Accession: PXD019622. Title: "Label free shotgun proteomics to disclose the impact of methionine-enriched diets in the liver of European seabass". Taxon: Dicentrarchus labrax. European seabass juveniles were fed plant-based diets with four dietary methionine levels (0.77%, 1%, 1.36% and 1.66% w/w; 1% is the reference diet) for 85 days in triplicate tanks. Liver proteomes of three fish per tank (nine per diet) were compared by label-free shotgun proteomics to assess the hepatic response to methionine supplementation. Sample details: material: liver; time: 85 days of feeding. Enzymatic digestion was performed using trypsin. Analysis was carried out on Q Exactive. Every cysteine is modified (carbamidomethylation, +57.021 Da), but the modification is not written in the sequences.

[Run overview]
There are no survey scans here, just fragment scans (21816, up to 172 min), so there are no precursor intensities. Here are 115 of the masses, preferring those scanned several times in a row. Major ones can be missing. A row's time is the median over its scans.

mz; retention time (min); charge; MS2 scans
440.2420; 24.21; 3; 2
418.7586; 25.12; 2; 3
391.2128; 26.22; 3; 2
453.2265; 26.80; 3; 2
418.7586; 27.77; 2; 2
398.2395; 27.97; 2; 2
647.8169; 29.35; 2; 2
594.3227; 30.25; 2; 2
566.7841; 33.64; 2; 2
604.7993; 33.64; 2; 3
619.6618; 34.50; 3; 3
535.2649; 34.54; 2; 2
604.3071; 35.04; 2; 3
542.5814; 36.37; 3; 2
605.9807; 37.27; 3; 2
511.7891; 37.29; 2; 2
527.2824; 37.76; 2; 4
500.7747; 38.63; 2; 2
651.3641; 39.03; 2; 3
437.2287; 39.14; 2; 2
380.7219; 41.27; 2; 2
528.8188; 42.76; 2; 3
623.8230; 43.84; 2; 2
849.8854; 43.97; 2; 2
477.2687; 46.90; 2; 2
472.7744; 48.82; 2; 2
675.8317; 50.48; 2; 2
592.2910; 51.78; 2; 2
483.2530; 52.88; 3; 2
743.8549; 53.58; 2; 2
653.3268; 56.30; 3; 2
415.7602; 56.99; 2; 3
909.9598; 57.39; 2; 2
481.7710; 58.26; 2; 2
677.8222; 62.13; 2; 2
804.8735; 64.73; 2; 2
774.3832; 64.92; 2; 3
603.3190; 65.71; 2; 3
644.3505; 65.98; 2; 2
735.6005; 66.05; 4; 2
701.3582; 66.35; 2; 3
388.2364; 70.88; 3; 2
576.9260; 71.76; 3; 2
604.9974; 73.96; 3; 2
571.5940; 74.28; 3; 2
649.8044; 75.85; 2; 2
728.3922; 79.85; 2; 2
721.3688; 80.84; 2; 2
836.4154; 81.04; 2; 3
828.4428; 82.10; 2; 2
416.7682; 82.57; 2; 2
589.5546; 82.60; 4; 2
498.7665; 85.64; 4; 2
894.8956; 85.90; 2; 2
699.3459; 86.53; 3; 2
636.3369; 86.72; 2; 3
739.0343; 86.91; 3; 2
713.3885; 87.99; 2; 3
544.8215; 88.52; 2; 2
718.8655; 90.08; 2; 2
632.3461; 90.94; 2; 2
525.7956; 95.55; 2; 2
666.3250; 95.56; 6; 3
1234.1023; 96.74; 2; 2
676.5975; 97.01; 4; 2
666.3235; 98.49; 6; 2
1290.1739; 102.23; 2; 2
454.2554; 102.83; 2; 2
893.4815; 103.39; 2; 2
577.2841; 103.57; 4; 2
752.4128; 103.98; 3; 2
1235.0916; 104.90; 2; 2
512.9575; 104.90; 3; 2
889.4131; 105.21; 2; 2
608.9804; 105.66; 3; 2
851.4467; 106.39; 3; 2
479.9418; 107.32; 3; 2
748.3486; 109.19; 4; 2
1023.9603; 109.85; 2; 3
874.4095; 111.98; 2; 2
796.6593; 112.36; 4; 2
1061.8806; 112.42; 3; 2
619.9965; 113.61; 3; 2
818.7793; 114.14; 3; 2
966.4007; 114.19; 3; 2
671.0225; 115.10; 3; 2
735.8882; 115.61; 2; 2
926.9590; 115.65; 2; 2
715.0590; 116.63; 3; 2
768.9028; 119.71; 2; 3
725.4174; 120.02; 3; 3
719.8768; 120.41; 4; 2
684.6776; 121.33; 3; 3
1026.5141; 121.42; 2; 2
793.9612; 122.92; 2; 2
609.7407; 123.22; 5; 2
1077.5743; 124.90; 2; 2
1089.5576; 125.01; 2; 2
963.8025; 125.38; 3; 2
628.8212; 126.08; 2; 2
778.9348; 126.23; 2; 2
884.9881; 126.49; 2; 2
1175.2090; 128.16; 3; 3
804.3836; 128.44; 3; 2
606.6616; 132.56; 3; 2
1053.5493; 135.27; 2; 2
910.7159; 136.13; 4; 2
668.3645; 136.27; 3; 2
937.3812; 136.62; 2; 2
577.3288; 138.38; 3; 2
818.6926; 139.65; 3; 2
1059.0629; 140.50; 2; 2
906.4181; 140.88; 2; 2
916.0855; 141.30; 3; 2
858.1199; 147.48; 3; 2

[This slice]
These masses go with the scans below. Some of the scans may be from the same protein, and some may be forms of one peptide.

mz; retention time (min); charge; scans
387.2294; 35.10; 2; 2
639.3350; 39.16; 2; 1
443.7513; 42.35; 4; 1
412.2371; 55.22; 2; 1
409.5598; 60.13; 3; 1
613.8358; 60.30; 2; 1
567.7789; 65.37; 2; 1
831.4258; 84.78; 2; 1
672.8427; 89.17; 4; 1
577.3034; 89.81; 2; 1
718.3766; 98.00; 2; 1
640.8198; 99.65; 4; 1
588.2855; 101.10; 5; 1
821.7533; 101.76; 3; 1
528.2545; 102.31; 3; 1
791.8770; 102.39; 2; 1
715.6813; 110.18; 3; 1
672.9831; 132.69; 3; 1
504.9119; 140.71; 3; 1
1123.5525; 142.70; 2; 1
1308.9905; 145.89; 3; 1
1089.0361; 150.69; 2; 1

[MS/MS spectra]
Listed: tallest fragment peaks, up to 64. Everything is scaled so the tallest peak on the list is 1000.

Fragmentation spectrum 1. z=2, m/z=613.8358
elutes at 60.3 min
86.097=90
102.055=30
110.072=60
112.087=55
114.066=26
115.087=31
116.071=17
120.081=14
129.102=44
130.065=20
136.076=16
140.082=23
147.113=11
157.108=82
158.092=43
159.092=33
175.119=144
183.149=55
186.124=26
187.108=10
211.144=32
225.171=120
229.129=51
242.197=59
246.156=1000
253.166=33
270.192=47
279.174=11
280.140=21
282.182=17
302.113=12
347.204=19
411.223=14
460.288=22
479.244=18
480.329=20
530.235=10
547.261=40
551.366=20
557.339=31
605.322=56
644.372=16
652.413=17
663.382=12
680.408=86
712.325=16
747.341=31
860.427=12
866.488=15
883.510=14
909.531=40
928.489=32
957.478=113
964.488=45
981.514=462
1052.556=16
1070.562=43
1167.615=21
Peaks accounted for: 246.156 (y(2)) | 981.514 (b(8)) | 175.119 (y(1)) | 957.478 (y(8)) | 86.097 (imm L/I) | 680.408 (b(6)) | 157.108 (y(1)-H2O) | 242.197 (a(2)) | 605.322 (parent-NH3²⁺) | 183.149 (int. IP-CO) | 112.087 (imm R-NH3) | 229.129 (y(2)-NH3) | 270.192 (b(2)) | 964.488 (b(8)-NH3) | 158.092 (y(1)-NH3) | 1070.562 (y(9)) | 547.261 (y(4)) | 253.166 (b(2)-NH3) | 159.092 (imm W) | 211.144 (int. IP) | 747.341 (y(6)) | 102.055 (imm E) | 480.329 (b(4)) | 551.366 (b(5)) | 479.244 (y(8)²⁺) | 652.413 (a(6)) | 282.182 (int. PLA) | 1052.556 (b(9)) | 712.325 (int. PLAEWD) | 866.488 (b(7)) | 411.223 (int. PLAE) | 860.427 (y(7)) | 302.113 (int. WD) | 663.382 (b(6)-NH3) | 530.235 (y(4)-NH3)
Best hit: RIPLAEWDAR (0.99)
Source protein: Mitochondrial-processing peptidase subunit beta (QCR1, E6ZFV8)

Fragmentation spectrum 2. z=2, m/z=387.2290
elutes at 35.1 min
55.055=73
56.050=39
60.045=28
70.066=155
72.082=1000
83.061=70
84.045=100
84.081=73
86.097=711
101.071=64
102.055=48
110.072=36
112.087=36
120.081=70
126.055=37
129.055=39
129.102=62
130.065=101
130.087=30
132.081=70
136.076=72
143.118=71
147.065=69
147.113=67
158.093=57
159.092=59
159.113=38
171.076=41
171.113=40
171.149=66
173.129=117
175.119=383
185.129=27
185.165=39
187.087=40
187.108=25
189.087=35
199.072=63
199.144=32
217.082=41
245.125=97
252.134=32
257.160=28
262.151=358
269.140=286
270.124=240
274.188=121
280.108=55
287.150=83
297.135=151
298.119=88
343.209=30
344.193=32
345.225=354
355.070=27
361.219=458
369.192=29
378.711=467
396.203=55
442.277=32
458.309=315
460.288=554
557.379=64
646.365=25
Peaks accounted for: 72.082 (imm V) | 86.097 (imm L/I) | 175.119 (y(1)) | 345.225 (y(3)) | 458.309 (y(4)) | 274.188 (y(2)) | 84.045 (imm E-H2O) | 143.118 (int. AV-CO) | 557.379 (y(5)) | 199.072 (b(2)-H2O) | 158.093 (y(1)-NH3) | 102.055 (a(1)) | 217.082 (b(2)) | 171.113 (int. AV) | 159.113 (int. SV-CO) | 112.087 (imm R-NH3) | 189.087 (a(2)) | 60.045 (imm S) | 257.160 (y(2)-NH3) | 185.129 (int. LA) | 187.108 (int. SV)
Best hit: ESVLAVR (0.99)
Source protein: protein-glutamine gamma-glutamyltransferase (TGM2, E6ZFH4)

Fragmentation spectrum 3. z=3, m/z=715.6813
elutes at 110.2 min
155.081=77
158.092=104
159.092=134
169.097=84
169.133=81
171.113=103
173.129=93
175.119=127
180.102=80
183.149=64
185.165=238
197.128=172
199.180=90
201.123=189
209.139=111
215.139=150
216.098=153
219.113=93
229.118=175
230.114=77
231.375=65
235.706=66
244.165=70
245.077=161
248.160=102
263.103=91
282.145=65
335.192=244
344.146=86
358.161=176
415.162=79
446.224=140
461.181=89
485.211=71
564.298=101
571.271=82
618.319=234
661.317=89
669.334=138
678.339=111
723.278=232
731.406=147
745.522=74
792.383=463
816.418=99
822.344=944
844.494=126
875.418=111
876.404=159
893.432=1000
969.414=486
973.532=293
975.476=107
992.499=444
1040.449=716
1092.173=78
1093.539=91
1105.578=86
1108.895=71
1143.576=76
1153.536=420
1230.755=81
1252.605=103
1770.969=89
Peaks accounted for: 893.432 (y(8)) | 822.344 (b(7)) | 1040.449 (b(9)) | 969.414 (b(8)) | 792.383 (y(7)) | 992.499 (y(9)) | 1153.536 (b(10)) | 335.192 (y(3)) | 723.278 (b(6)) | 201.123 (int. VT) | 876.404 (y(8)-NH3) | 216.098 (int. TN) | 446.224 (y(4)-NH3) | 159.092 (y(3)-H2O²⁺) | 875.418 (y(8)-H2O) | 678.339 (y(6)) | 975.476 (y(9)-NH3) | 1252.605 (b(11)) | 248.160 (y(2)) | 564.298 (y(5)) | 173.129 (int. VT-CO) | 219.113 (int. FA) | 263.103 (int. DF) | 661.317 (y(6)-NH3) | 461.181 (b(4)) | 1105.578 (y(10)) | 169.097 (b(2)-NH3) | 230.114 (int. TQ) | 485.211 (b(8)²⁺)
Best hit: KGCDFDVFALVTNNTQSTK (0.99)
Source protein: protein-glutamine gamma-glutamyltransferase (TGM2, E6ZFH4)

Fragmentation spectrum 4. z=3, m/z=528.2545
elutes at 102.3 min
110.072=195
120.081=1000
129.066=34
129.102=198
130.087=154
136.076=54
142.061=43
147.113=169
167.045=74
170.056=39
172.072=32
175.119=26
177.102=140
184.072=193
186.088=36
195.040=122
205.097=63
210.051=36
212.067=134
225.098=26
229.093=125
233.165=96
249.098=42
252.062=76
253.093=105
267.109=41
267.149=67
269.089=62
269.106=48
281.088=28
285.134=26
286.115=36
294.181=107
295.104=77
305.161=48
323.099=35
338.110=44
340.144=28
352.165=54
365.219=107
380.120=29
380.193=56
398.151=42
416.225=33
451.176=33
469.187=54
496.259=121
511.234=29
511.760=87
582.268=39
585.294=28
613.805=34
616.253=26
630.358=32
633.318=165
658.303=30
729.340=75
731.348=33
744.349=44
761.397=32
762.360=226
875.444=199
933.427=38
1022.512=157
Peaks accounted for: 120.081 (imm F) | 762.360 (y(6)) | 875.444 (y(7)) | 129.102 (y(1)-H2O) | 110.072 (imm H) | 147.113 (y(1)) | 633.318 (y(5)) | 1022.512 (y(8)) | 130.087 (y(1)-NH3) | 177.102 (int. GF-CO) | 212.067 (b(2)-NH3) | 229.093 (b(2)) | 496.259 (y(4)) | 365.219 (y(3)) | 294.181 (y(2)) | 511.760 (y(8)²⁺) | 205.097 (int. GF) | 269.089 (b(3)-NH3) | 380.193 (int. LEH) | 469.187 (int. EHMA) | 352.165 (int. GFF) | 269.106 (int. HM) | 744.349 (y(6)-H2O) | 249.098 (int. EH-H2O) | 398.151 (int. EHM) | 267.109 (int. EH) | 186.088 (int. GAG) | 286.115 (b(3)) | 129.066 (int. GA) | 613.805 (y(10)²⁺) | 172.072 (int. NG) | 511.234 (int. LEHM) | 340.144 (int. HMA) | 585.294 (y(9)²⁺)
Best hit: NNGAGFFLEHMAFK (0.99)
Source protein: Mitochondrial-processing peptidase subunit beta (QCR1, E6ZFV8)

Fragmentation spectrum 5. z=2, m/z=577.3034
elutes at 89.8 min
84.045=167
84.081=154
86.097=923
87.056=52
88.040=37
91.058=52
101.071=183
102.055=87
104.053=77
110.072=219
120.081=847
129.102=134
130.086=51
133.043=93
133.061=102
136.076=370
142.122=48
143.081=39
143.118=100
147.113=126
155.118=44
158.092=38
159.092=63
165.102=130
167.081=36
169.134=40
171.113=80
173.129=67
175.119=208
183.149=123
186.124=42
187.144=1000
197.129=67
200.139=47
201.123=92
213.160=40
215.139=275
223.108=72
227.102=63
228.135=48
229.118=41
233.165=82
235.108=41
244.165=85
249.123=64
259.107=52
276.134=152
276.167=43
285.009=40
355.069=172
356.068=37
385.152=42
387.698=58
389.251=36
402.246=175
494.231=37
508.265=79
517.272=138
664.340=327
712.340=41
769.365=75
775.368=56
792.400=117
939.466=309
Peaks accounted for: 187.144 (a(2)) | 86.097 (imm L/I) | 120.081 (imm F) | 664.340 (y(5)) | 939.466 (y(7)) | 215.139 (b(2)) | 175.119 (y(1)) | 101.071 (imm Q) | 402.246 (y(3)) | 84.045 (imm Q-NH3) | 276.134 (int. FQ) | 517.272 (y(4)) | 792.400 (y(6)) | 197.129 (b(2)-H2O) | 387.698 (y(6)-H2O²⁺) | 775.368 (y(6)-NH3) | 228.135 (int. VQ) | 200.139 (int. VQ-CO) | 158.092 (y(1)-NH3) | 88.040 (imm D)
Best hit: TIFQFDVQR (0.99)
Source protein: Nardilysin (A0A8C4HTI7)

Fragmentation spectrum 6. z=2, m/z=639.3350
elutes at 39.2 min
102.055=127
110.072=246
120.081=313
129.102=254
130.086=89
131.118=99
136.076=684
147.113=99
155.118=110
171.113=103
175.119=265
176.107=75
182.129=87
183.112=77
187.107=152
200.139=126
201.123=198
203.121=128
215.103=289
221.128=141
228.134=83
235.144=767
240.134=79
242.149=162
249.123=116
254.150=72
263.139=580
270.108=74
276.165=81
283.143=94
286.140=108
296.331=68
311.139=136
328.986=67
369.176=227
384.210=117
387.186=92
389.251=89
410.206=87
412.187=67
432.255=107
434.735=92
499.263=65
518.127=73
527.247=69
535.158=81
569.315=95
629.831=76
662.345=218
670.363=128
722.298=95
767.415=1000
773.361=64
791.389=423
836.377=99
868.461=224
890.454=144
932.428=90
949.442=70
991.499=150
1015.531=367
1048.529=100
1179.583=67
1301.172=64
Peaks accounted for: 767.415 (y(7)) | 235.144 (a(2)) | 136.076 (imm Y) | 263.139 (b(2)) | 1015.531 (y(9)) | 120.081 (imm F) | 175.119 (y(1)) | 110.072 (imm H) | 868.461 (y(8)) | 221.128 (int. FT-CO) | 311.139 (int. YF) | 670.363 (y(6)) | 384.210 (y(7)²⁺) | 249.123 (int. FT) | 432.255 (y(4)) | 171.113 (int. GL) | 569.315 (y(5)) | 283.143 (int. YF-CO) | 434.735 (y(8)²⁺) | 410.206 (b(3)) | 412.187 (int. YFT) | 499.263 (y(9)-H2O²⁺)
Best hit: VYFTPTHSGLR (0.99)
Source protein: protein-glutamine gamma-glutamyltransferase (TGM2, E6ZFH4)
Likely also present: VDATVESEVATR, charge 2, m/z 638.82; its peaks: 215.103 (b(2)) | 276.165 (y(2)) | 286.140 (b(3)) | 387.186 (b(4)) | 662.345 (y(6)) | 791.389 (y(7)) | 890.454 (y(8)) | 991.499 (y(9))

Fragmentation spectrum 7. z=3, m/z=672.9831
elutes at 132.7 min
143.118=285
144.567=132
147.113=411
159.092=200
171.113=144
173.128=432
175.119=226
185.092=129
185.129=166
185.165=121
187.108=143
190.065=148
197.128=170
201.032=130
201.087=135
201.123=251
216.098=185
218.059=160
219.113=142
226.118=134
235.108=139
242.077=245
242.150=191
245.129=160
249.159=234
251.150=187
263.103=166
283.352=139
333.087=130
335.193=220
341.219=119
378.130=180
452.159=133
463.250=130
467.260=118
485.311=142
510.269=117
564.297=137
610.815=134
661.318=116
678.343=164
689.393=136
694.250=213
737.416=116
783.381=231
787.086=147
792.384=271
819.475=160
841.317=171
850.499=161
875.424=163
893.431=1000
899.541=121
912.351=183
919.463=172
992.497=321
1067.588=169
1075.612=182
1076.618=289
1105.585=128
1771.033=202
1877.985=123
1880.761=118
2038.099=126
Compared with scan 3, this peptide measures about 128.09 Da lighter. Recurring here: that scan's y(3), y(5), y(6), y(7), y(8), y(9) and y(10). Shifted by that mass: scan 3's b(4) to 333.087 (b(3) here), b(7) to 694.250 (b(6) here), b(8) to 841.317 (b(7) here), b(9) to 912.351 (b(8) here).
Peaks accounted for: 893.431 (y(8)) | 147.113 (y(1)) | 992.497 (y(9)) | 792.384 (y(7)) | 335.193 (y(3)) | 694.250 (b(6)) | 159.092 (y(3)-H2O²⁺) | 912.351 (b(8)) | 378.130 (int. DFD) | 841.317 (b(7)) | 678.343 (y(6)) | 875.424 (y(8)-H2O) | 218.059 (b(2)) | 190.065 (a(2)) | 564.297 (y(5)) | 463.250 (y(4)) | 333.087 (b(3)) | 1105.585 (y(10)) | 661.318 (y(6)-NH3)
Best hit: GCDFDVFALVTNNTQSTK (0.99)
Source protein: protein-glutamine gamma-glutamyltransferase (TGM2, E6ZFH4)

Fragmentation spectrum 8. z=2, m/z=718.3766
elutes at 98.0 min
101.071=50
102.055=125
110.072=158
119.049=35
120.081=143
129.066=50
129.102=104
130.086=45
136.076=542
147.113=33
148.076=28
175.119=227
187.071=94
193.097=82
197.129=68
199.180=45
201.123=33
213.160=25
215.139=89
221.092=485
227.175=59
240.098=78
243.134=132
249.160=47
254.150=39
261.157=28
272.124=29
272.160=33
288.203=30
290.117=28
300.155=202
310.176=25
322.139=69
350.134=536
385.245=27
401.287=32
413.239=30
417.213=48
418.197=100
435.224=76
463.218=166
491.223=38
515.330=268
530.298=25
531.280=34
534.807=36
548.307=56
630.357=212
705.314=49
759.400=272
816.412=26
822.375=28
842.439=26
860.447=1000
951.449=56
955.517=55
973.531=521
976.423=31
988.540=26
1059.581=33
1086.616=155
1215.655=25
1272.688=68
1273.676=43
Peaks accounted for: 860.447 (y(7)) | 136.076 (imm Y) | 350.134 (b(3)) | 973.531 (y(8)) | 221.092 (b(2)) | 759.400 (y(6)) | 515.330 (y(4)) | 175.119 (y(1)) | 630.357 (y(5)) | 300.155 (int. GEL) | 463.218 (b(4)) | 1086.616 (y(9)) | 243.134 (int. EL) | 102.055 (imm E) | 187.071 (int. GE) | 215.139 (int. LT) | 193.097 (a(2)) | 435.224 (a(4)) | 322.139 (a(3)) | 197.129 (int. LT-H2O) | 1272.688 (y(11)) | 227.175 (int. LL) | 955.517 (y(8)-H2O) | 199.180 (int. LL-CO) | 534.807 (y(9)-H2O²⁺) | 401.287 (y(3)) | 413.239 (int. GELL) | 288.203 (y(2)) | 842.439 (y(7)-H2O) | 1215.655 (y(10))
Best hit: YGELLTEDNLIR (0.99)
Source protein: protein-glutamine gamma-glutamyltransferase (TGM2, E6ZFH4)

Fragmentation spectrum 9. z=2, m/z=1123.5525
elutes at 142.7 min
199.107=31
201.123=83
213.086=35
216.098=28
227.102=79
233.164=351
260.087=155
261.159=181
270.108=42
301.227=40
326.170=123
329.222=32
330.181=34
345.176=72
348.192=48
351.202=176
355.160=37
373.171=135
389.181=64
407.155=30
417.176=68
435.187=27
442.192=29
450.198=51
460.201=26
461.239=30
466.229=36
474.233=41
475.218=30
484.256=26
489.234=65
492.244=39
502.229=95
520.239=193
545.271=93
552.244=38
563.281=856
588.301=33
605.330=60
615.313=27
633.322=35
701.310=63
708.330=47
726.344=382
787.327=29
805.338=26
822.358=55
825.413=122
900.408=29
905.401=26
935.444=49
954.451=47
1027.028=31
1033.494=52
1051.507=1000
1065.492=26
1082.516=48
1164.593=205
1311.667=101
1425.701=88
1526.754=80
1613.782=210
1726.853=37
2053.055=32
Peaks accounted for: 1051.507 (y(9)) | 563.281 (y(5)) | 726.344 (y(6)) | 233.164 (a(2)) | 1613.782 (y(14)) | 1164.593 (y(10)) | 520.239 (b(5)) | 261.159 (b(2)) | 351.202 (y(3)) | 260.087 (int. SGD) | 373.171 (int. ISGD) | 326.170 (int. PEV) | 825.413 (y(7)) | 1311.667 (y(11)) | 502.229 (b(5)-H2O) | 545.271 (y(5)-H2O) | 1425.701 (y(12)) | 201.123 (int. IS) | 1526.754 (y(13)) | 227.102 (int. PE) | 417.176 (int. PDGF) | 489.234 (int. PEVY) | 701.310 (int. PEVYPD) | 605.330 (a(6)) | 1033.494 (y(9)-H2O) | 450.198 (int. STNF) | 935.444 (b(9)) | 1082.516 (b(10)) | 348.192 (b(3)) | 708.330 (y(6)-H2O) | 954.451 (y(8)) | 270.108 (int. PDG) | 492.244 (a(5)) | 1726.853 (y(15)) | 466.229 (y(4)) | 633.322 (b(6)) | 213.086 (int. PD) | 330.181 (b(3)-H2O) | 199.107 (int. PE-CO) | 475.218 (int. VYPD) | 216.098 (int. TN) | 615.313 (b(6)-H2O) | 1065.492 (b(10)-NH3)
Best hit: FISGDISTNFLPEVYPDGFK (0.99)
Source protein: Propionyl-CoA carboxylase alpha chain, mitochondrial (pcca, A0A8C4IAB3)

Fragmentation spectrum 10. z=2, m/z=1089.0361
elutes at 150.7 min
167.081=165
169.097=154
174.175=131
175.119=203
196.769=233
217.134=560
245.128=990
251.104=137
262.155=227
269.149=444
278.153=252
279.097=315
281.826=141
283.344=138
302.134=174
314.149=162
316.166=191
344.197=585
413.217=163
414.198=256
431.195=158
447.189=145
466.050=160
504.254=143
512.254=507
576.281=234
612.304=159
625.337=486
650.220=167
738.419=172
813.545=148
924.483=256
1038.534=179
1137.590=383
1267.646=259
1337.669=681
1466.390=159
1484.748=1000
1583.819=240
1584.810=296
Peaks accounted for: 1484.748 (y(13)) | 245.128 (int. PF) | 1337.669 (y(12)) | 344.197 (int. PFV) | 217.134 (int. PF-CO) | 512.254 (y(4)) | 625.337 (y(5)) | 1137.590 (y(10)) | 279.097 (b(2)) | 1584.810 (y(14) isotope) | 924.483 (y(8)) | 414.198 (int. AEVN) | 278.153 (y(2)) | 1583.819 (y(14)) | 316.166 (int. APF) | 1038.534 (y(9)) | 738.419 (y(6)) | 431.195 (int. DAPF) | 169.097 (int. AP) | 447.189 (b(4)) | 251.104 (a(2))
Best hit: YDAPFVFAEVNADIISFMK (0.99)
Source protein: protein-glutamine gamma-glutamyltransferase (TGM2, E6ZFH4)

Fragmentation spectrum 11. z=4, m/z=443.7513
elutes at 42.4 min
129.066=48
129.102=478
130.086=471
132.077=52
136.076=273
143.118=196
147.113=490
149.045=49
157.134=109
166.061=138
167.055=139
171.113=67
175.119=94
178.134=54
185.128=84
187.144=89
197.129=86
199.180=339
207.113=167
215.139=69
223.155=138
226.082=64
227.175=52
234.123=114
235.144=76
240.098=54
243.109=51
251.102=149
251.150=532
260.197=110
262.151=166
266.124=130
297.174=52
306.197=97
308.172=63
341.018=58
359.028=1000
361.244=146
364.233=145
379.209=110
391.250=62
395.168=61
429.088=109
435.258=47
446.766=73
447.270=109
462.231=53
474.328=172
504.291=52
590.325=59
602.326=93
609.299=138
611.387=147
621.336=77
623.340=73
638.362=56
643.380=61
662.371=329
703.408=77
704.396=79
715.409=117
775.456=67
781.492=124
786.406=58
Peaks accounted for: 147.113 (y(1)) | 129.102 (y(1)-H2O) | 130.086 (y(1)-NH3) | 199.180 (a(2)) | 474.328 (y(4)) | 611.387 (y(5)) | 361.244 (y(3)) | 364.233 (b(3)) | 781.492 (y(7)) | 379.209 (int. LHQ) | 260.197 (y(2)) | 306.197 (y(5)²⁺) | 621.336 (b(5)) | 446.766 (y(8)-NH3²⁺) | 308.172 (int. GLH) | 391.250 (y(7)²⁺) | 395.168 (int. HQE) | 227.175 (b(2))
Best hit: LLHQEQNQGLHLTIK (0.99)
Source protein: protein-glutamine gamma-glutamyltransferase (TGM2, E6ZFH4)

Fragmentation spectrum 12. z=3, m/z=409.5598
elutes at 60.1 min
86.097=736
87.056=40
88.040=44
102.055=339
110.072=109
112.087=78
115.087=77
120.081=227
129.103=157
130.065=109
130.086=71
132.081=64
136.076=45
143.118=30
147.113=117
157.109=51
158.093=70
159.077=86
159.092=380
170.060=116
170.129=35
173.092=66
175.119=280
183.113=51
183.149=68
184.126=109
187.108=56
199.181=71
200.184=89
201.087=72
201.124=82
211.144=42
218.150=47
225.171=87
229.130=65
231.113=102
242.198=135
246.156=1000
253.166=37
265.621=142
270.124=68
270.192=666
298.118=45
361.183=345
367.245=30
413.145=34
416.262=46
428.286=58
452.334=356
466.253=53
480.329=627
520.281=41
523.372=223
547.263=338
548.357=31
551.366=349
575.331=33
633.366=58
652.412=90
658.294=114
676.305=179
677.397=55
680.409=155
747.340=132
Same neutral mass as scan 1, at another charge and at about the same time. Shared peaks include scan 1's b(2), b(4), b(5), b(6), y(1), y(2), y(4) and y(6).
Peaks accounted for: 246.156 (y(2)) | 86.097 (imm L/I) | 270.192 (b(2)) | 480.329 (b(4)) | 159.092 (imm W) | 452.334 (a(4)) | 551.366 (b(5)) | 361.183 (y(3)) | 102.055 (imm E) | 547.263 (y(4)) | 175.119 (y(1)) | 523.372 (a(5)) | 676.305 (y(5)) | 680.409 (b(6)) | 265.621 (y(4)-NH3²⁺) | 242.198 (a(2)) | 747.340 (y(6)) | 658.294 (y(5)-H2O) | 184.126 (b(3)²⁺) | 652.412 (a(6)) | 112.087 (imm R-NH3) | 201.087 (int. AE) | 158.093 (y(1)-NH3) | 183.149 (int. IP-CO) | 173.092 (int. AE-CO) | 229.130 (y(2)-NH3) | 157.109 (y(1)-H2O) | 88.040 (imm D) | 211.144 (int. IP) | 253.166 (b(2)-NH3) | 367.245 (b(3))
Best hit: RIPLAEWDAR (0.99)
Source protein: Mitochondrial-processing peptidase subunit beta (QCR1, E6ZFV8)

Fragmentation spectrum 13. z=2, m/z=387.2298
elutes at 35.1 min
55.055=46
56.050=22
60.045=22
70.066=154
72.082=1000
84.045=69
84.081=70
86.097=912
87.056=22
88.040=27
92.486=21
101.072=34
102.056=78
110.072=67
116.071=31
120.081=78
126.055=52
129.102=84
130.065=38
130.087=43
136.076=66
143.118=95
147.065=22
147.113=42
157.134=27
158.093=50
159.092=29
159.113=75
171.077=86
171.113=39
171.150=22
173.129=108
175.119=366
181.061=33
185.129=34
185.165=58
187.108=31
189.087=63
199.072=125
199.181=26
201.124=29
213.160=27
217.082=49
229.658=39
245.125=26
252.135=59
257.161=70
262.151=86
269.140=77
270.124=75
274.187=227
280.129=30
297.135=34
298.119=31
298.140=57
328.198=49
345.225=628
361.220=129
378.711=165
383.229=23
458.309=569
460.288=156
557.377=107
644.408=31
The same precursor as scan 2 and at about the same time. Recurring here: scan 2's b(2), y(1), y(2), y(3), y(4) and y(5).
Peaks accounted for: 72.082 (imm V) | 86.097 (imm L/I) | 345.225 (y(3)) | 458.309 (y(4)) | 175.119 (y(1)) | 274.187 (y(2)) | 199.072 (b(2)-H2O) | 557.377 (y(5)) | 143.118 (int. AV-CO) | 102.056 (a(1)) | 159.113 (int. SV-CO) | 257.161 (y(2)-NH3) | 84.045 (imm E-H2O) | 189.087 (a(2)) | 185.165 (int. VL-CO) | 298.140 (b(3)-H2O) | 158.093 (y(1)-NH3) | 217.082 (b(2)) | 328.198 (y(3)-NH3) | 229.658 (y(4)²⁺) | 171.113 (int. AV) | 185.129 (int. LA) | 187.108 (int. SV) | 644.408 (y(6)) | 157.134 (int. LA-CO) | 213.160 (int. VL) | 60.045 (imm S)
Best hit: ESVLAVR (0.99)
Source protein: protein-glutamine gamma-glutamyltransferase (TGM2, E6ZFH4)

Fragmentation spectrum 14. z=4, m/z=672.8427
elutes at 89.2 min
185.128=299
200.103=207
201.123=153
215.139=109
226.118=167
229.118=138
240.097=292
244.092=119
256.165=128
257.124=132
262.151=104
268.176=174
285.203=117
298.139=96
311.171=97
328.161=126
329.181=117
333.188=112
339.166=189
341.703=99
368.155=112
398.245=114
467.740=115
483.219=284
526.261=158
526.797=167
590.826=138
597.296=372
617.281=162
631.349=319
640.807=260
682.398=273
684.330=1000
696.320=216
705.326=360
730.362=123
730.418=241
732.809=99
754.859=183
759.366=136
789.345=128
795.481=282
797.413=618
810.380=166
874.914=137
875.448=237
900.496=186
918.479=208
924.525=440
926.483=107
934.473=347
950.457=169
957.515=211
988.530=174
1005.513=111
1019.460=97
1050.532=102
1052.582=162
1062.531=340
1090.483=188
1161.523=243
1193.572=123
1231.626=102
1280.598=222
Peaks accounted for: 684.330 (y(6)) | 797.413 (y(7)) | 924.525 (b(8)) | 597.296 (y(5)) | 705.326 (y(13)²⁺) | 934.473 (y(8)) | 1062.531 (y(10)) | 631.349 (b(11)-H2O²⁺) | 185.128 (int. AL) | 795.481 (b(7)) | 682.398 (b(6)) | 640.807 (y(12)²⁺) | 1280.598 (y(12)) | 696.320 (y(13)-H2O²⁺) | 754.859 (y(14)²⁺) | 268.176 (b(2)-NH3) | 526.797 (b(9)²⁺) | 226.118 (int. PQ) | 810.380 (y(15)-NH3²⁺) | 1052.582 (b(9)) | 526.261 (y(4)) | 201.123 (int. LS) | 229.118 (int. VE) | 590.826 (b(10)²⁺) | 257.124 (int. QQ) | 1193.572 (y(11)) | 285.203 (b(2)) | 467.740 (y(8)²⁺) | 398.245 (b(7)²⁺) | 333.188 (b(6)-NH3²⁺) | 1005.513 (y(9)) | 262.151 (y(2)) | 341.703 (b(6)²⁺)
Best hit: KRPQTALEQQVESMGAHLSAYTSR (0.99)
Source protein: Mitochondrial-processing peptidase subunit beta (QCR1, E6ZFV8)

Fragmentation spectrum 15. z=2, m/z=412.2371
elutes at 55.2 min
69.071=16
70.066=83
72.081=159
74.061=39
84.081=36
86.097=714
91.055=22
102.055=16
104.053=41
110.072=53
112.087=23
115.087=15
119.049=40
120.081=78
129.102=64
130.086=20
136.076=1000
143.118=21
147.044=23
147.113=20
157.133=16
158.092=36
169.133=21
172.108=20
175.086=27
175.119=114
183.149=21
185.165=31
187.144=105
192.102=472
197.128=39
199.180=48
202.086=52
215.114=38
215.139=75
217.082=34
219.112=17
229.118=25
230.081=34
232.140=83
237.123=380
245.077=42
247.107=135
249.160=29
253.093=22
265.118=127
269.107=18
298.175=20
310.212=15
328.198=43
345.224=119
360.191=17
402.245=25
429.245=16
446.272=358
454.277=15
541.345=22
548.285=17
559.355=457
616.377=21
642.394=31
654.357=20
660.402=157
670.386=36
Peaks accounted for: 136.076 (imm Y) | 86.097 (imm L/I) | 559.355 (y(5)) | 237.123 (a(2)) | 446.272 (y(4)) | 660.402 (y(6)) | 247.107 (b(2)-H2O) | 265.118 (b(2)) | 345.224 (y(3)) | 175.119 (y(1)) | 187.144 (int. TL-CO) | 232.140 (y(2)) | 215.139 (int. TL) | 328.198 (y(3)-NH3) | 197.128 (int. TL-H2O) | 74.061 (imm T) | 215.114 (y(2)-NH3) | 158.092 (y(1)-NH3) | 642.394 (y(6)-H2O) | 112.087 (imm R-NH3) | 541.345 (y(5)-H2O) | 360.191 (b(3)-H2O) | 429.245 (y(4)-NH3)
Best hit: YTLTLGR (0.99)
Source protein: protein-glutamine gamma-glutamyltransferase (TGM2, E6ZFH4)

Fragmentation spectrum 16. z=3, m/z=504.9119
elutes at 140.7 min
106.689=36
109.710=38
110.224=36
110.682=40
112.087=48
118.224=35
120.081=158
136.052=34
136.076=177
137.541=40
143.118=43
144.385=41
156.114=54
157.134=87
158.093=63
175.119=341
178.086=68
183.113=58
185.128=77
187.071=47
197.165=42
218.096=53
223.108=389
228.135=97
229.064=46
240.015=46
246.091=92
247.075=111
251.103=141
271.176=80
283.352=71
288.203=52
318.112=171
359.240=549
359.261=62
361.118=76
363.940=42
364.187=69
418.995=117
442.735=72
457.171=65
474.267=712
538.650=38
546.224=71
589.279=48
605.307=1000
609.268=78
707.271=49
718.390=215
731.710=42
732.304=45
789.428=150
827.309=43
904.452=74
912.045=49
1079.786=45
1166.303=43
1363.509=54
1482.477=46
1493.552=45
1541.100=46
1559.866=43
Peaks accounted for: 605.307 (y(5)) | 474.267 (y(4)) | 359.240 (y(3)) | 223.108 (a(2)) | 175.119 (y(1)) | 718.390 (y(6)) | 136.076 (imm Y) | 318.112 (int. MDA) | 789.428 (y(7)) | 251.103 (b(2)) | 247.075 (int. MD) | 228.135 (int. LN) | 246.091 (int. NM) | 157.134 (int. AI-CO) | 271.176 (y(2)-NH3) | 609.268 (b(5)) | 185.128 (int. AI) | 361.118 (int. NMD) | 904.452 (y(8)) | 364.187 (b(3)) | 158.093 (y(1)-NH3) | 218.096 (int. NM-CO) | 288.203 (y(2)) | 707.271 (b(6)-NH3) | 112.087 (imm R-NH3) | 187.071 (int. DA)
Best hit: SYLNMDAIMDAIR (0.99)
Source protein: Propionyl-CoA carboxylase alpha chain, mitochondrial (pcca, A0A8C4IAB3)

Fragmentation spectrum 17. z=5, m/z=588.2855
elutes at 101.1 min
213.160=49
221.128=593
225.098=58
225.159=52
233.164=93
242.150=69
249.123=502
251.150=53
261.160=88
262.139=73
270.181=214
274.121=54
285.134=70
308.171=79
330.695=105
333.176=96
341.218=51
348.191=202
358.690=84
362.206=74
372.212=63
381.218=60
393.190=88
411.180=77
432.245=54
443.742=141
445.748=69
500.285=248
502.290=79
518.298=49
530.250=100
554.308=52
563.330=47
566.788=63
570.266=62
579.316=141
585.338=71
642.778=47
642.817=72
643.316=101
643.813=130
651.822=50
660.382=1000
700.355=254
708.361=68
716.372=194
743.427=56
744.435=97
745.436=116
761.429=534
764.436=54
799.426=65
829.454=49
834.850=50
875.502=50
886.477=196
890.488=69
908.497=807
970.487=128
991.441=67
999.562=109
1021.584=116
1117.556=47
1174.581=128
Peaks accounted for: 500.285 (y(9)²⁺) | 886.477 (y(8)) | 716.372 (y(6)) | 579.316 (y(5)) | 443.742 (y(8)²⁺) | 999.562 (y(9)) | 333.176 (y(3)) | 358.690 (y(6)²⁺) | 411.180 (b(3)) | 262.139 (y(2)) | 585.338 (y(11)²⁺) | 991.441 (b(8)) | 432.245 (y(4)) | 274.121 (b(2)) | 829.454 (y(7)) | 642.778 (b(11)-H2O²⁺)
Best hit: LCHSFQAFHSSYSDTGLLGIHFVADK (0.90)
Source protein: Mitochondrial-processing peptidase subunit beta (QCR1, E6ZFV8)

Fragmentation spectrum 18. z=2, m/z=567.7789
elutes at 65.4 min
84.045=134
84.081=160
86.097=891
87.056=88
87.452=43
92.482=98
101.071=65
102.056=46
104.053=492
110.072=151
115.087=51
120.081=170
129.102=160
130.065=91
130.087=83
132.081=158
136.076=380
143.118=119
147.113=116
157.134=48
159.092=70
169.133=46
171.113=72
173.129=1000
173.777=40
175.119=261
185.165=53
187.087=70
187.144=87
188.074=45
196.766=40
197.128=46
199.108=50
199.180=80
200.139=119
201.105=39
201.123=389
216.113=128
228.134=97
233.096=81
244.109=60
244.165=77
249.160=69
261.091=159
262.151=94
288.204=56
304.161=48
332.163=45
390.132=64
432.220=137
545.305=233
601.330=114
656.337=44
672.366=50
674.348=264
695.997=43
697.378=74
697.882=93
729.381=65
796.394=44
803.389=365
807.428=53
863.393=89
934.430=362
Peaks accounted for: 173.129 (a(2)) | 86.097 (imm L/I) | 104.053 (imm M) | 201.123 (b(2)) | 803.389 (y(6)) | 934.430 (y(7)) | 674.348 (y(5)) | 175.119 (y(1)) | 545.305 (y(4)) | 261.091 (int. ME) | 432.220 (y(3)) | 84.045 (imm E-H2O) | 233.096 (int. ME-CO) | 101.071 (imm Q) | 390.132 (int. MEE) | 304.161 (y(2)) | 102.056 (imm E) | 332.163 (b(3)) | 656.337 (y(5)-H2O)
Best hit: SLMEEIQER (0.99)
Source protein: Echinoderm microtubule-associated protein-like 4 (LOC127361214, A0A8P4GBP2)

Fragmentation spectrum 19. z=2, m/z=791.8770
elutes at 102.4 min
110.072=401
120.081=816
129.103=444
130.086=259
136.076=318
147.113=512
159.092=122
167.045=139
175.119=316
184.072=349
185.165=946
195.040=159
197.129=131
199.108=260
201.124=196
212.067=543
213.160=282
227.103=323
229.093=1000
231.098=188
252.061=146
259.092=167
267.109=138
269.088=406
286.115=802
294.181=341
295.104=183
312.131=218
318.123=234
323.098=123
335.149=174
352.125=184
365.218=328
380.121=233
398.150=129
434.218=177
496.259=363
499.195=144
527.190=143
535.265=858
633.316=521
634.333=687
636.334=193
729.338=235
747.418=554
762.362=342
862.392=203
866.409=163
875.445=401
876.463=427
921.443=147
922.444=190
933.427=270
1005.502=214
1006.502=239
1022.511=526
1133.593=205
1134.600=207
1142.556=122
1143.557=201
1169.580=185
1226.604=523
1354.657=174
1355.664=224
The same neutral mass as scan 4, at another charge and at about the same time. The peaks in common include that scan's y(1), y(2), y(3), y(4), y(5), y(6), y(7) and y(8).
Peaks accounted for: 229.093 (b(2)) | 120.081 (imm F) | 286.115 (b(3)) | 212.067 (b(2)-NH3) | 1022.511 (y(8)) | 1226.604 (y(10)) | 633.316 (y(5)) | 147.113 (y(1)) | 129.103 (y(1)-H2O) | 269.088 (b(3)-NH3) | 110.072 (imm H) | 875.445 (y(7)) | 496.259 (y(4)) | 762.362 (y(6)) | 294.181 (y(2)) | 365.218 (y(3)) | 130.086 (y(1)-NH3) | 1355.664 (y(12) isotope) | 1169.580 (y(9)) | 1354.657 (y(12)) | 267.109 (int. EH) | 398.150 (int. EHM)
Best hit: NNGAGFFLEHMAFK (0.99)
Source protein: Mitochondrial-processing peptidase subunit beta (QCR1, E6ZFV8)

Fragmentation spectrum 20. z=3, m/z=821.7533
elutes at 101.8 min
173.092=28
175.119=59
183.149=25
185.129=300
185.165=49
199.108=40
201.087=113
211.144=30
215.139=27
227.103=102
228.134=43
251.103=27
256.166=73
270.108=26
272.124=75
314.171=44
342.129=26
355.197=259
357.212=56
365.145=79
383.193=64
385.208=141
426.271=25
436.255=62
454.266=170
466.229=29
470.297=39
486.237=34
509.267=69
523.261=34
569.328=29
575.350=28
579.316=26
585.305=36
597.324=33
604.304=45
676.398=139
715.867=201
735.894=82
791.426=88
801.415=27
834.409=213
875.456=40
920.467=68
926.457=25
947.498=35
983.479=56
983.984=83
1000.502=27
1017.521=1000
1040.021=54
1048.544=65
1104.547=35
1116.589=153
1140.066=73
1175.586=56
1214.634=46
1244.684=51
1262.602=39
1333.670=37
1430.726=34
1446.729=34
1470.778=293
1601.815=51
Peaks accounted for: 1017.521 (y(9)) | 185.129 (b(2)) | 1470.778 (y(13)) | 355.197 (int. PEK) | 454.266 (int. PEKV) | 1116.589 (y(10)) | 385.208 (b(4)) | 676.398 (y(6)) | 201.087 (int. AE) | 227.103 (int. PE) | 791.426 (y(7)) | 983.984 (y(17)²⁺ isotope) | 735.894 (y(13)²⁺) | 365.145 (int. NSY) | 272.124 (int. AAE) | 1140.066 (y(20)²⁺) | 256.166 (b(3)) | 509.267 (y(9)²⁺) | 920.467 (y(8)) | 175.119 (y(1)) | 357.212 (a(4)) | 1175.586 (y(21)²⁺) | 983.479 (y(17)²⁺) | 1040.021 (y(18)²⁺) | 1601.815 (y(14)) | 1244.684 (y(11)) | 314.171 (int. AEL) | 228.134 (int. LN) | 199.108 (int. PE-CO) | 1104.547 (y(19)²⁺) | 486.237 (int. MPEK) | 1446.729 (b(13)) | 575.350 (y(5)) | 173.092 (int. AE-CO) | 801.415 (y(14)²⁺) | 251.103 (int. SY) | 1000.502 (y(9)-NH3) | 342.129 (int. PED) | 926.457 (y(16)²⁺)
Best hit: LAAELNSYMPEKVPEDTSSILR (0.99)
Source protein: Propionyl-CoA carboxylase alpha chain, mitochondrial (pcca, A0A8C4IAB3)

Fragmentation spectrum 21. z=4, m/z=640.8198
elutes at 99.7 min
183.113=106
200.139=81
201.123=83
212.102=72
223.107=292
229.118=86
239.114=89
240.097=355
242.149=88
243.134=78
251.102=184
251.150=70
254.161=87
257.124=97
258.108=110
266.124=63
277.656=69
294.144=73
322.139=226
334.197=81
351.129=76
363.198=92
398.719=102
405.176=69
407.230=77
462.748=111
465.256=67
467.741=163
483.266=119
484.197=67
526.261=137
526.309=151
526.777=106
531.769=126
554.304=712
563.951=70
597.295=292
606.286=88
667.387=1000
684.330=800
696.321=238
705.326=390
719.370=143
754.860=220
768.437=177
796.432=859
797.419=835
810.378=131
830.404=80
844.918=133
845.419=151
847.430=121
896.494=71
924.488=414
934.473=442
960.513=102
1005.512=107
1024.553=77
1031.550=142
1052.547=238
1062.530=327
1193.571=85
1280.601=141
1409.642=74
Compared with scan 14, the neutral mass is about 128.09 Da lighter. Shared peaks include that scan's y(8), y(8)²⁺, y(9), y(10), y(11), y(12), y(13)²⁺ and y(14)²⁺. Moved by the same mass, divided by the ion's charge: that scan's b(6) to 554.304 (b(5) here), b(6)²⁺ to 277.656 (b(5)²⁺ here), b(7) to 667.387 (b(6) here), b(7)²⁺ to 334.197 (b(6)²⁺ here), b(8) to 796.432 (b(7) here).
Peaks accounted for: 667.387 (b(6)) | 796.432 (b(7)) | 797.419 (y(7)) | 684.330 (y(6)) | 554.304 (b(5)) | 934.473 (y(8)) | 924.488 (b(8)) | 705.326 (y(13)²⁺) | 240.097 (int. EQ-H2O) | 1062.530 (y(10)) | 597.295 (y(5)) | 696.321 (y(13)-H2O²⁺) | 1052.547 (b(9)) | 754.860 (y(14)²⁺) | 768.437 (a(7)) | 467.741 (y(8)²⁺) | 526.309 (a(5)) | 1280.601 (y(12)) | 526.261 (y(4)) | 810.378 (y(15)-NH3²⁺) | 531.769 (y(10)²⁺) | 483.266 (b(4)) | 462.748 (b(8)²⁺) | 258.108 (int. EQ) | 1005.512 (y(9)) | 183.113 (int. LS-H2O) | 526.777 (b(9)²⁺) | 398.719 (b(7)²⁺) | 257.124 (int. QQ) | 363.198 (y(3)) | 254.161 (b(2)) | 229.118 (int. VE) | 1193.571 (y(11)) | 201.123 (int. LS) | 334.197 (b(6)²⁺) | 243.134 (int. LE) | 1024.553 (a(9)) | 1409.642 (y(13)) | 896.494 (a(8)) | 251.150 (int. HL) | 277.656 (b(5)²⁺) | 465.256 (b(4)-H2O) | 266.124 (int. GAH)
Best hit: RPQTALEQQVESMGAHLSAYTSR (0.99)
Source protein: Mitochondrial-processing peptidase subunit beta (QCR1, E6ZFV8)
Likely also present: SYALQLSDWAK, charge 2, m/z 641.33; its peaks: 251.102 (b(2)) | 322.139 (b(3)) | 606.286 (y(5)) | 719.370 (y(6)) | 847.430 (y(7)) | 960.513 (y(8)) | 1031.550 (y(9))

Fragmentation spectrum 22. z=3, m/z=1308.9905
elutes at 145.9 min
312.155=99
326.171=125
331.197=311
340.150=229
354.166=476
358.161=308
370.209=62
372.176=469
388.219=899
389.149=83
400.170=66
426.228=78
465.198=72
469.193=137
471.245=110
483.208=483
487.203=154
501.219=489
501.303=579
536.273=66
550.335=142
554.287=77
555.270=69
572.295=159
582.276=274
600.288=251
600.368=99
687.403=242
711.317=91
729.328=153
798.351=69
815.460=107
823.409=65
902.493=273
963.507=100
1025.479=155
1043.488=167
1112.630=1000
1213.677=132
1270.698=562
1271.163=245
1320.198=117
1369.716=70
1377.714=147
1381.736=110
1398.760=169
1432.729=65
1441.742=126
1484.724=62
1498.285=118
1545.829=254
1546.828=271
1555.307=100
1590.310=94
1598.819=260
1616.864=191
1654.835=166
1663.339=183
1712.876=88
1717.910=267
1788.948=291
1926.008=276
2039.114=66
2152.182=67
Peaks accounted for: 1112.630 (y(11)) | 388.219 (y(4)) | 501.303 (y(5)) | 1270.698 (y(13)) | 501.219 (b(4)) | 483.208 (b(4)-H2O) | 354.166 (b(3)-H2O) | 372.176 (b(3)) | 331.197 (y(3)) | 358.161 (int. EEV) | 1788.948 (y(18)) | 1926.008 (y(19)) | 582.276 (b(5)-H2O) | 902.493 (y(9)) | 1546.828 (y(15) isotope) | 1717.910 (y(17)) | 1598.819 (y(30)²⁺) | 1545.829 (y(15)) | 600.288 (b(5)) | 687.403 (y(7)) | 340.150 (int. EEV-H2O) | 1616.864 (y(16)) | 1663.339 (y(31)²⁺) | 1398.760 (y(14)) | 1043.488 (b(9)) | 1654.835 (y(31)-NH3²⁺) | 572.295 (a(5)) | 1025.479 (b(9)-H2O) | 487.203 (int. EEVE) | 729.328 (b(6)) | 1377.714 (y(26)²⁺) | 1213.677 (y(12)) | 1441.742 (y(27)²⁺) | 1498.285 (y(28)²⁺) | 1320.198 (y(25)²⁺) | 471.245 (int. LEEV) | 1381.736 (y(14)-NH3) | 815.460 (y(8)) | 1555.307 (y(29)²⁺) | 963.507 (y(19)²⁺) | 600.368 (y(6)) | 1590.310 (y(30)-NH3²⁺) | 711.317 (b(6)-H2O) | 1712.876 (y(32)²⁺) | 389.149 (int. CLD) | 798.351 (b(7)-H2O) | 2152.182 (y(21)) | 1432.729 (y(27)-H2O²⁺) | 370.209 (y(4)-H2O)
Best hit: ELEEVESNLQDVCLDLLHATAFQGTPLSQSVLGPSK (0.99)
Source protein: Mitochondrial-processing peptidase subunit beta (QCR1, E6ZFV8)

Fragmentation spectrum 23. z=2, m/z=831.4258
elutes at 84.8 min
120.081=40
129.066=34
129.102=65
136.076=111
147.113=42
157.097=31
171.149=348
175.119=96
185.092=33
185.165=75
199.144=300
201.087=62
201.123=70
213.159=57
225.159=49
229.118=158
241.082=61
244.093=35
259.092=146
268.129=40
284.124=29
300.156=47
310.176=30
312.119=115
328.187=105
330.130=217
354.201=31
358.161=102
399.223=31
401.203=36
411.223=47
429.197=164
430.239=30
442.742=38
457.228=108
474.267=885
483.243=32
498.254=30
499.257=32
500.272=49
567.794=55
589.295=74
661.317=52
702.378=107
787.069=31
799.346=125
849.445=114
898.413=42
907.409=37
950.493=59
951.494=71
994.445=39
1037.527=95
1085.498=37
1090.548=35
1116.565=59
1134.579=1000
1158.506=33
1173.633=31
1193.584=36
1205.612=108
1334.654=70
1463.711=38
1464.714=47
Peaks accounted for: 1134.579 (y(10)) | 474.267 (y(4)) | 171.149 (a(2)) | 199.144 (b(2)) | 330.130 (int. EEA) | 429.197 (int. VEEA) | 229.118 (int. VE) | 259.092 (int. EE) | 312.119 (int. EEA-H2O) | 849.445 (y(7)) | 1205.612 (y(11)) | 457.228 (b(4)) | 702.378 (y(6)) | 328.187 (b(3)) | 358.161 (int. VEE) | 175.119 (y(1)) | 1037.527 (y(9)) | 589.295 (y(5)) | 201.123 (int. VE-CO) | 1334.654 (y(12)) | 201.087 (int. EA) | 241.082 (int. EE-H2O) | 1116.565 (y(10)-H2O) | 950.493 (y(8)) | 567.794 (y(10)²⁺) | 661.317 (int. PSTFLD) | 1464.714 (y(13) isotope) | 300.156 (int. PTT) | 120.081 (imm F) | 1463.711 (y(13)) | 185.092 (int. PS) | 157.097 (int. PS-CO) | 310.176 (b(3)-H2O)
Best hit: VVEEAPSTFLDPTTR (0.99)
Source protein: Propionyl-CoA carboxylase alpha chain, mitochondrial (pcca, A0A8C4IAB3)

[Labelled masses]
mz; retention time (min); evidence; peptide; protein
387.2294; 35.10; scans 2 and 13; ESVLAVR; TGM2
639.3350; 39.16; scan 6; VYFTPTHSGLR; TGM2
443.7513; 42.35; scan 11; LLHQEQNQGLHLTIK; TGM2
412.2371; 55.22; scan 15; YTLTLGR; TGM2
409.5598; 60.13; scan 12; RIPLAEWDAR; QCR1
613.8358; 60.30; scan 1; RIPLAEWDAR; QCR1
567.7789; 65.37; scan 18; SLMEEIQER; Echinoderm microtubule-associated protein-like 4 (A0A8P4GBP2)
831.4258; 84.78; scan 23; VVEEAPSTFLDPTTR; pcca
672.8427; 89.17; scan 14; KRPQTALEQQVESMGAHLSAYTSR; QCR1
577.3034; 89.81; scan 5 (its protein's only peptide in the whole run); TIFQFDVQR; Nardilysin (A0A8C4HTI7) (rests on one peptide)
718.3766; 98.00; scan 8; YGELLTEDNLIR; TGM2
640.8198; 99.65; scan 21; RPQTALEQQVESMGAHLSAYTSR; QCR1
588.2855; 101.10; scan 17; LCHSFQAFHSSYSDTGLLGIHFVADK; QCR1
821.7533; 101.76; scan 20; LAAELNSYMPEKVPEDTSSILR; pcca
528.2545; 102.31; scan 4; NNGAGFFLEHMAFK; QCR1
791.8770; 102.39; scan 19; NNGAGFFLEHMAFK; QCR1
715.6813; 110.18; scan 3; KGCDFDVFALVTNNTQSTK; TGM2
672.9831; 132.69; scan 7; GCDFDVFALVTNNTQSTK; TGM2
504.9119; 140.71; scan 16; SYLNMDAIMDAIR; pcca
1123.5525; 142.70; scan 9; FISGDISTNFLPEVYPDGFK; pcca
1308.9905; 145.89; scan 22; ELEEVESNLQDVCLDLLHATAFQGTPLSQSVLGPSK; QCR1
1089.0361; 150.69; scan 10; YDAPFVFAEVNADIISFMK; TGM2

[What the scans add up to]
- Scans 1, 4, 12, 14, 17, 19, 21 and 22: 6 peptides of Mitochondrial-processing peptidase subunit beta (QCR1, E6ZFV8). These scans cover residues 84-97, 101-124, 169-204, 335-360 and 421-430 of its 478 residues.
- Scans 2, 3, 6, 7, 8, 10, 11, 13 and 15: 8 peptides of protein-glutamine gamma-glutamyltransferase (TGM2, E6ZFH4). These scans cover residues 17-23, 281-299, 357-371, 378-396, 444-455, 467-473 and 546-556 of its 580 residues.
- Scans 9, 16, 20 and 23: 4 peptides of Propionyl-CoA carboxylase alpha chain, mitochondrial (pcca, A0A8C4IAB3). These scans cover residues 79-91, 258-272, 453-472 and 601-622 of its 687 residues.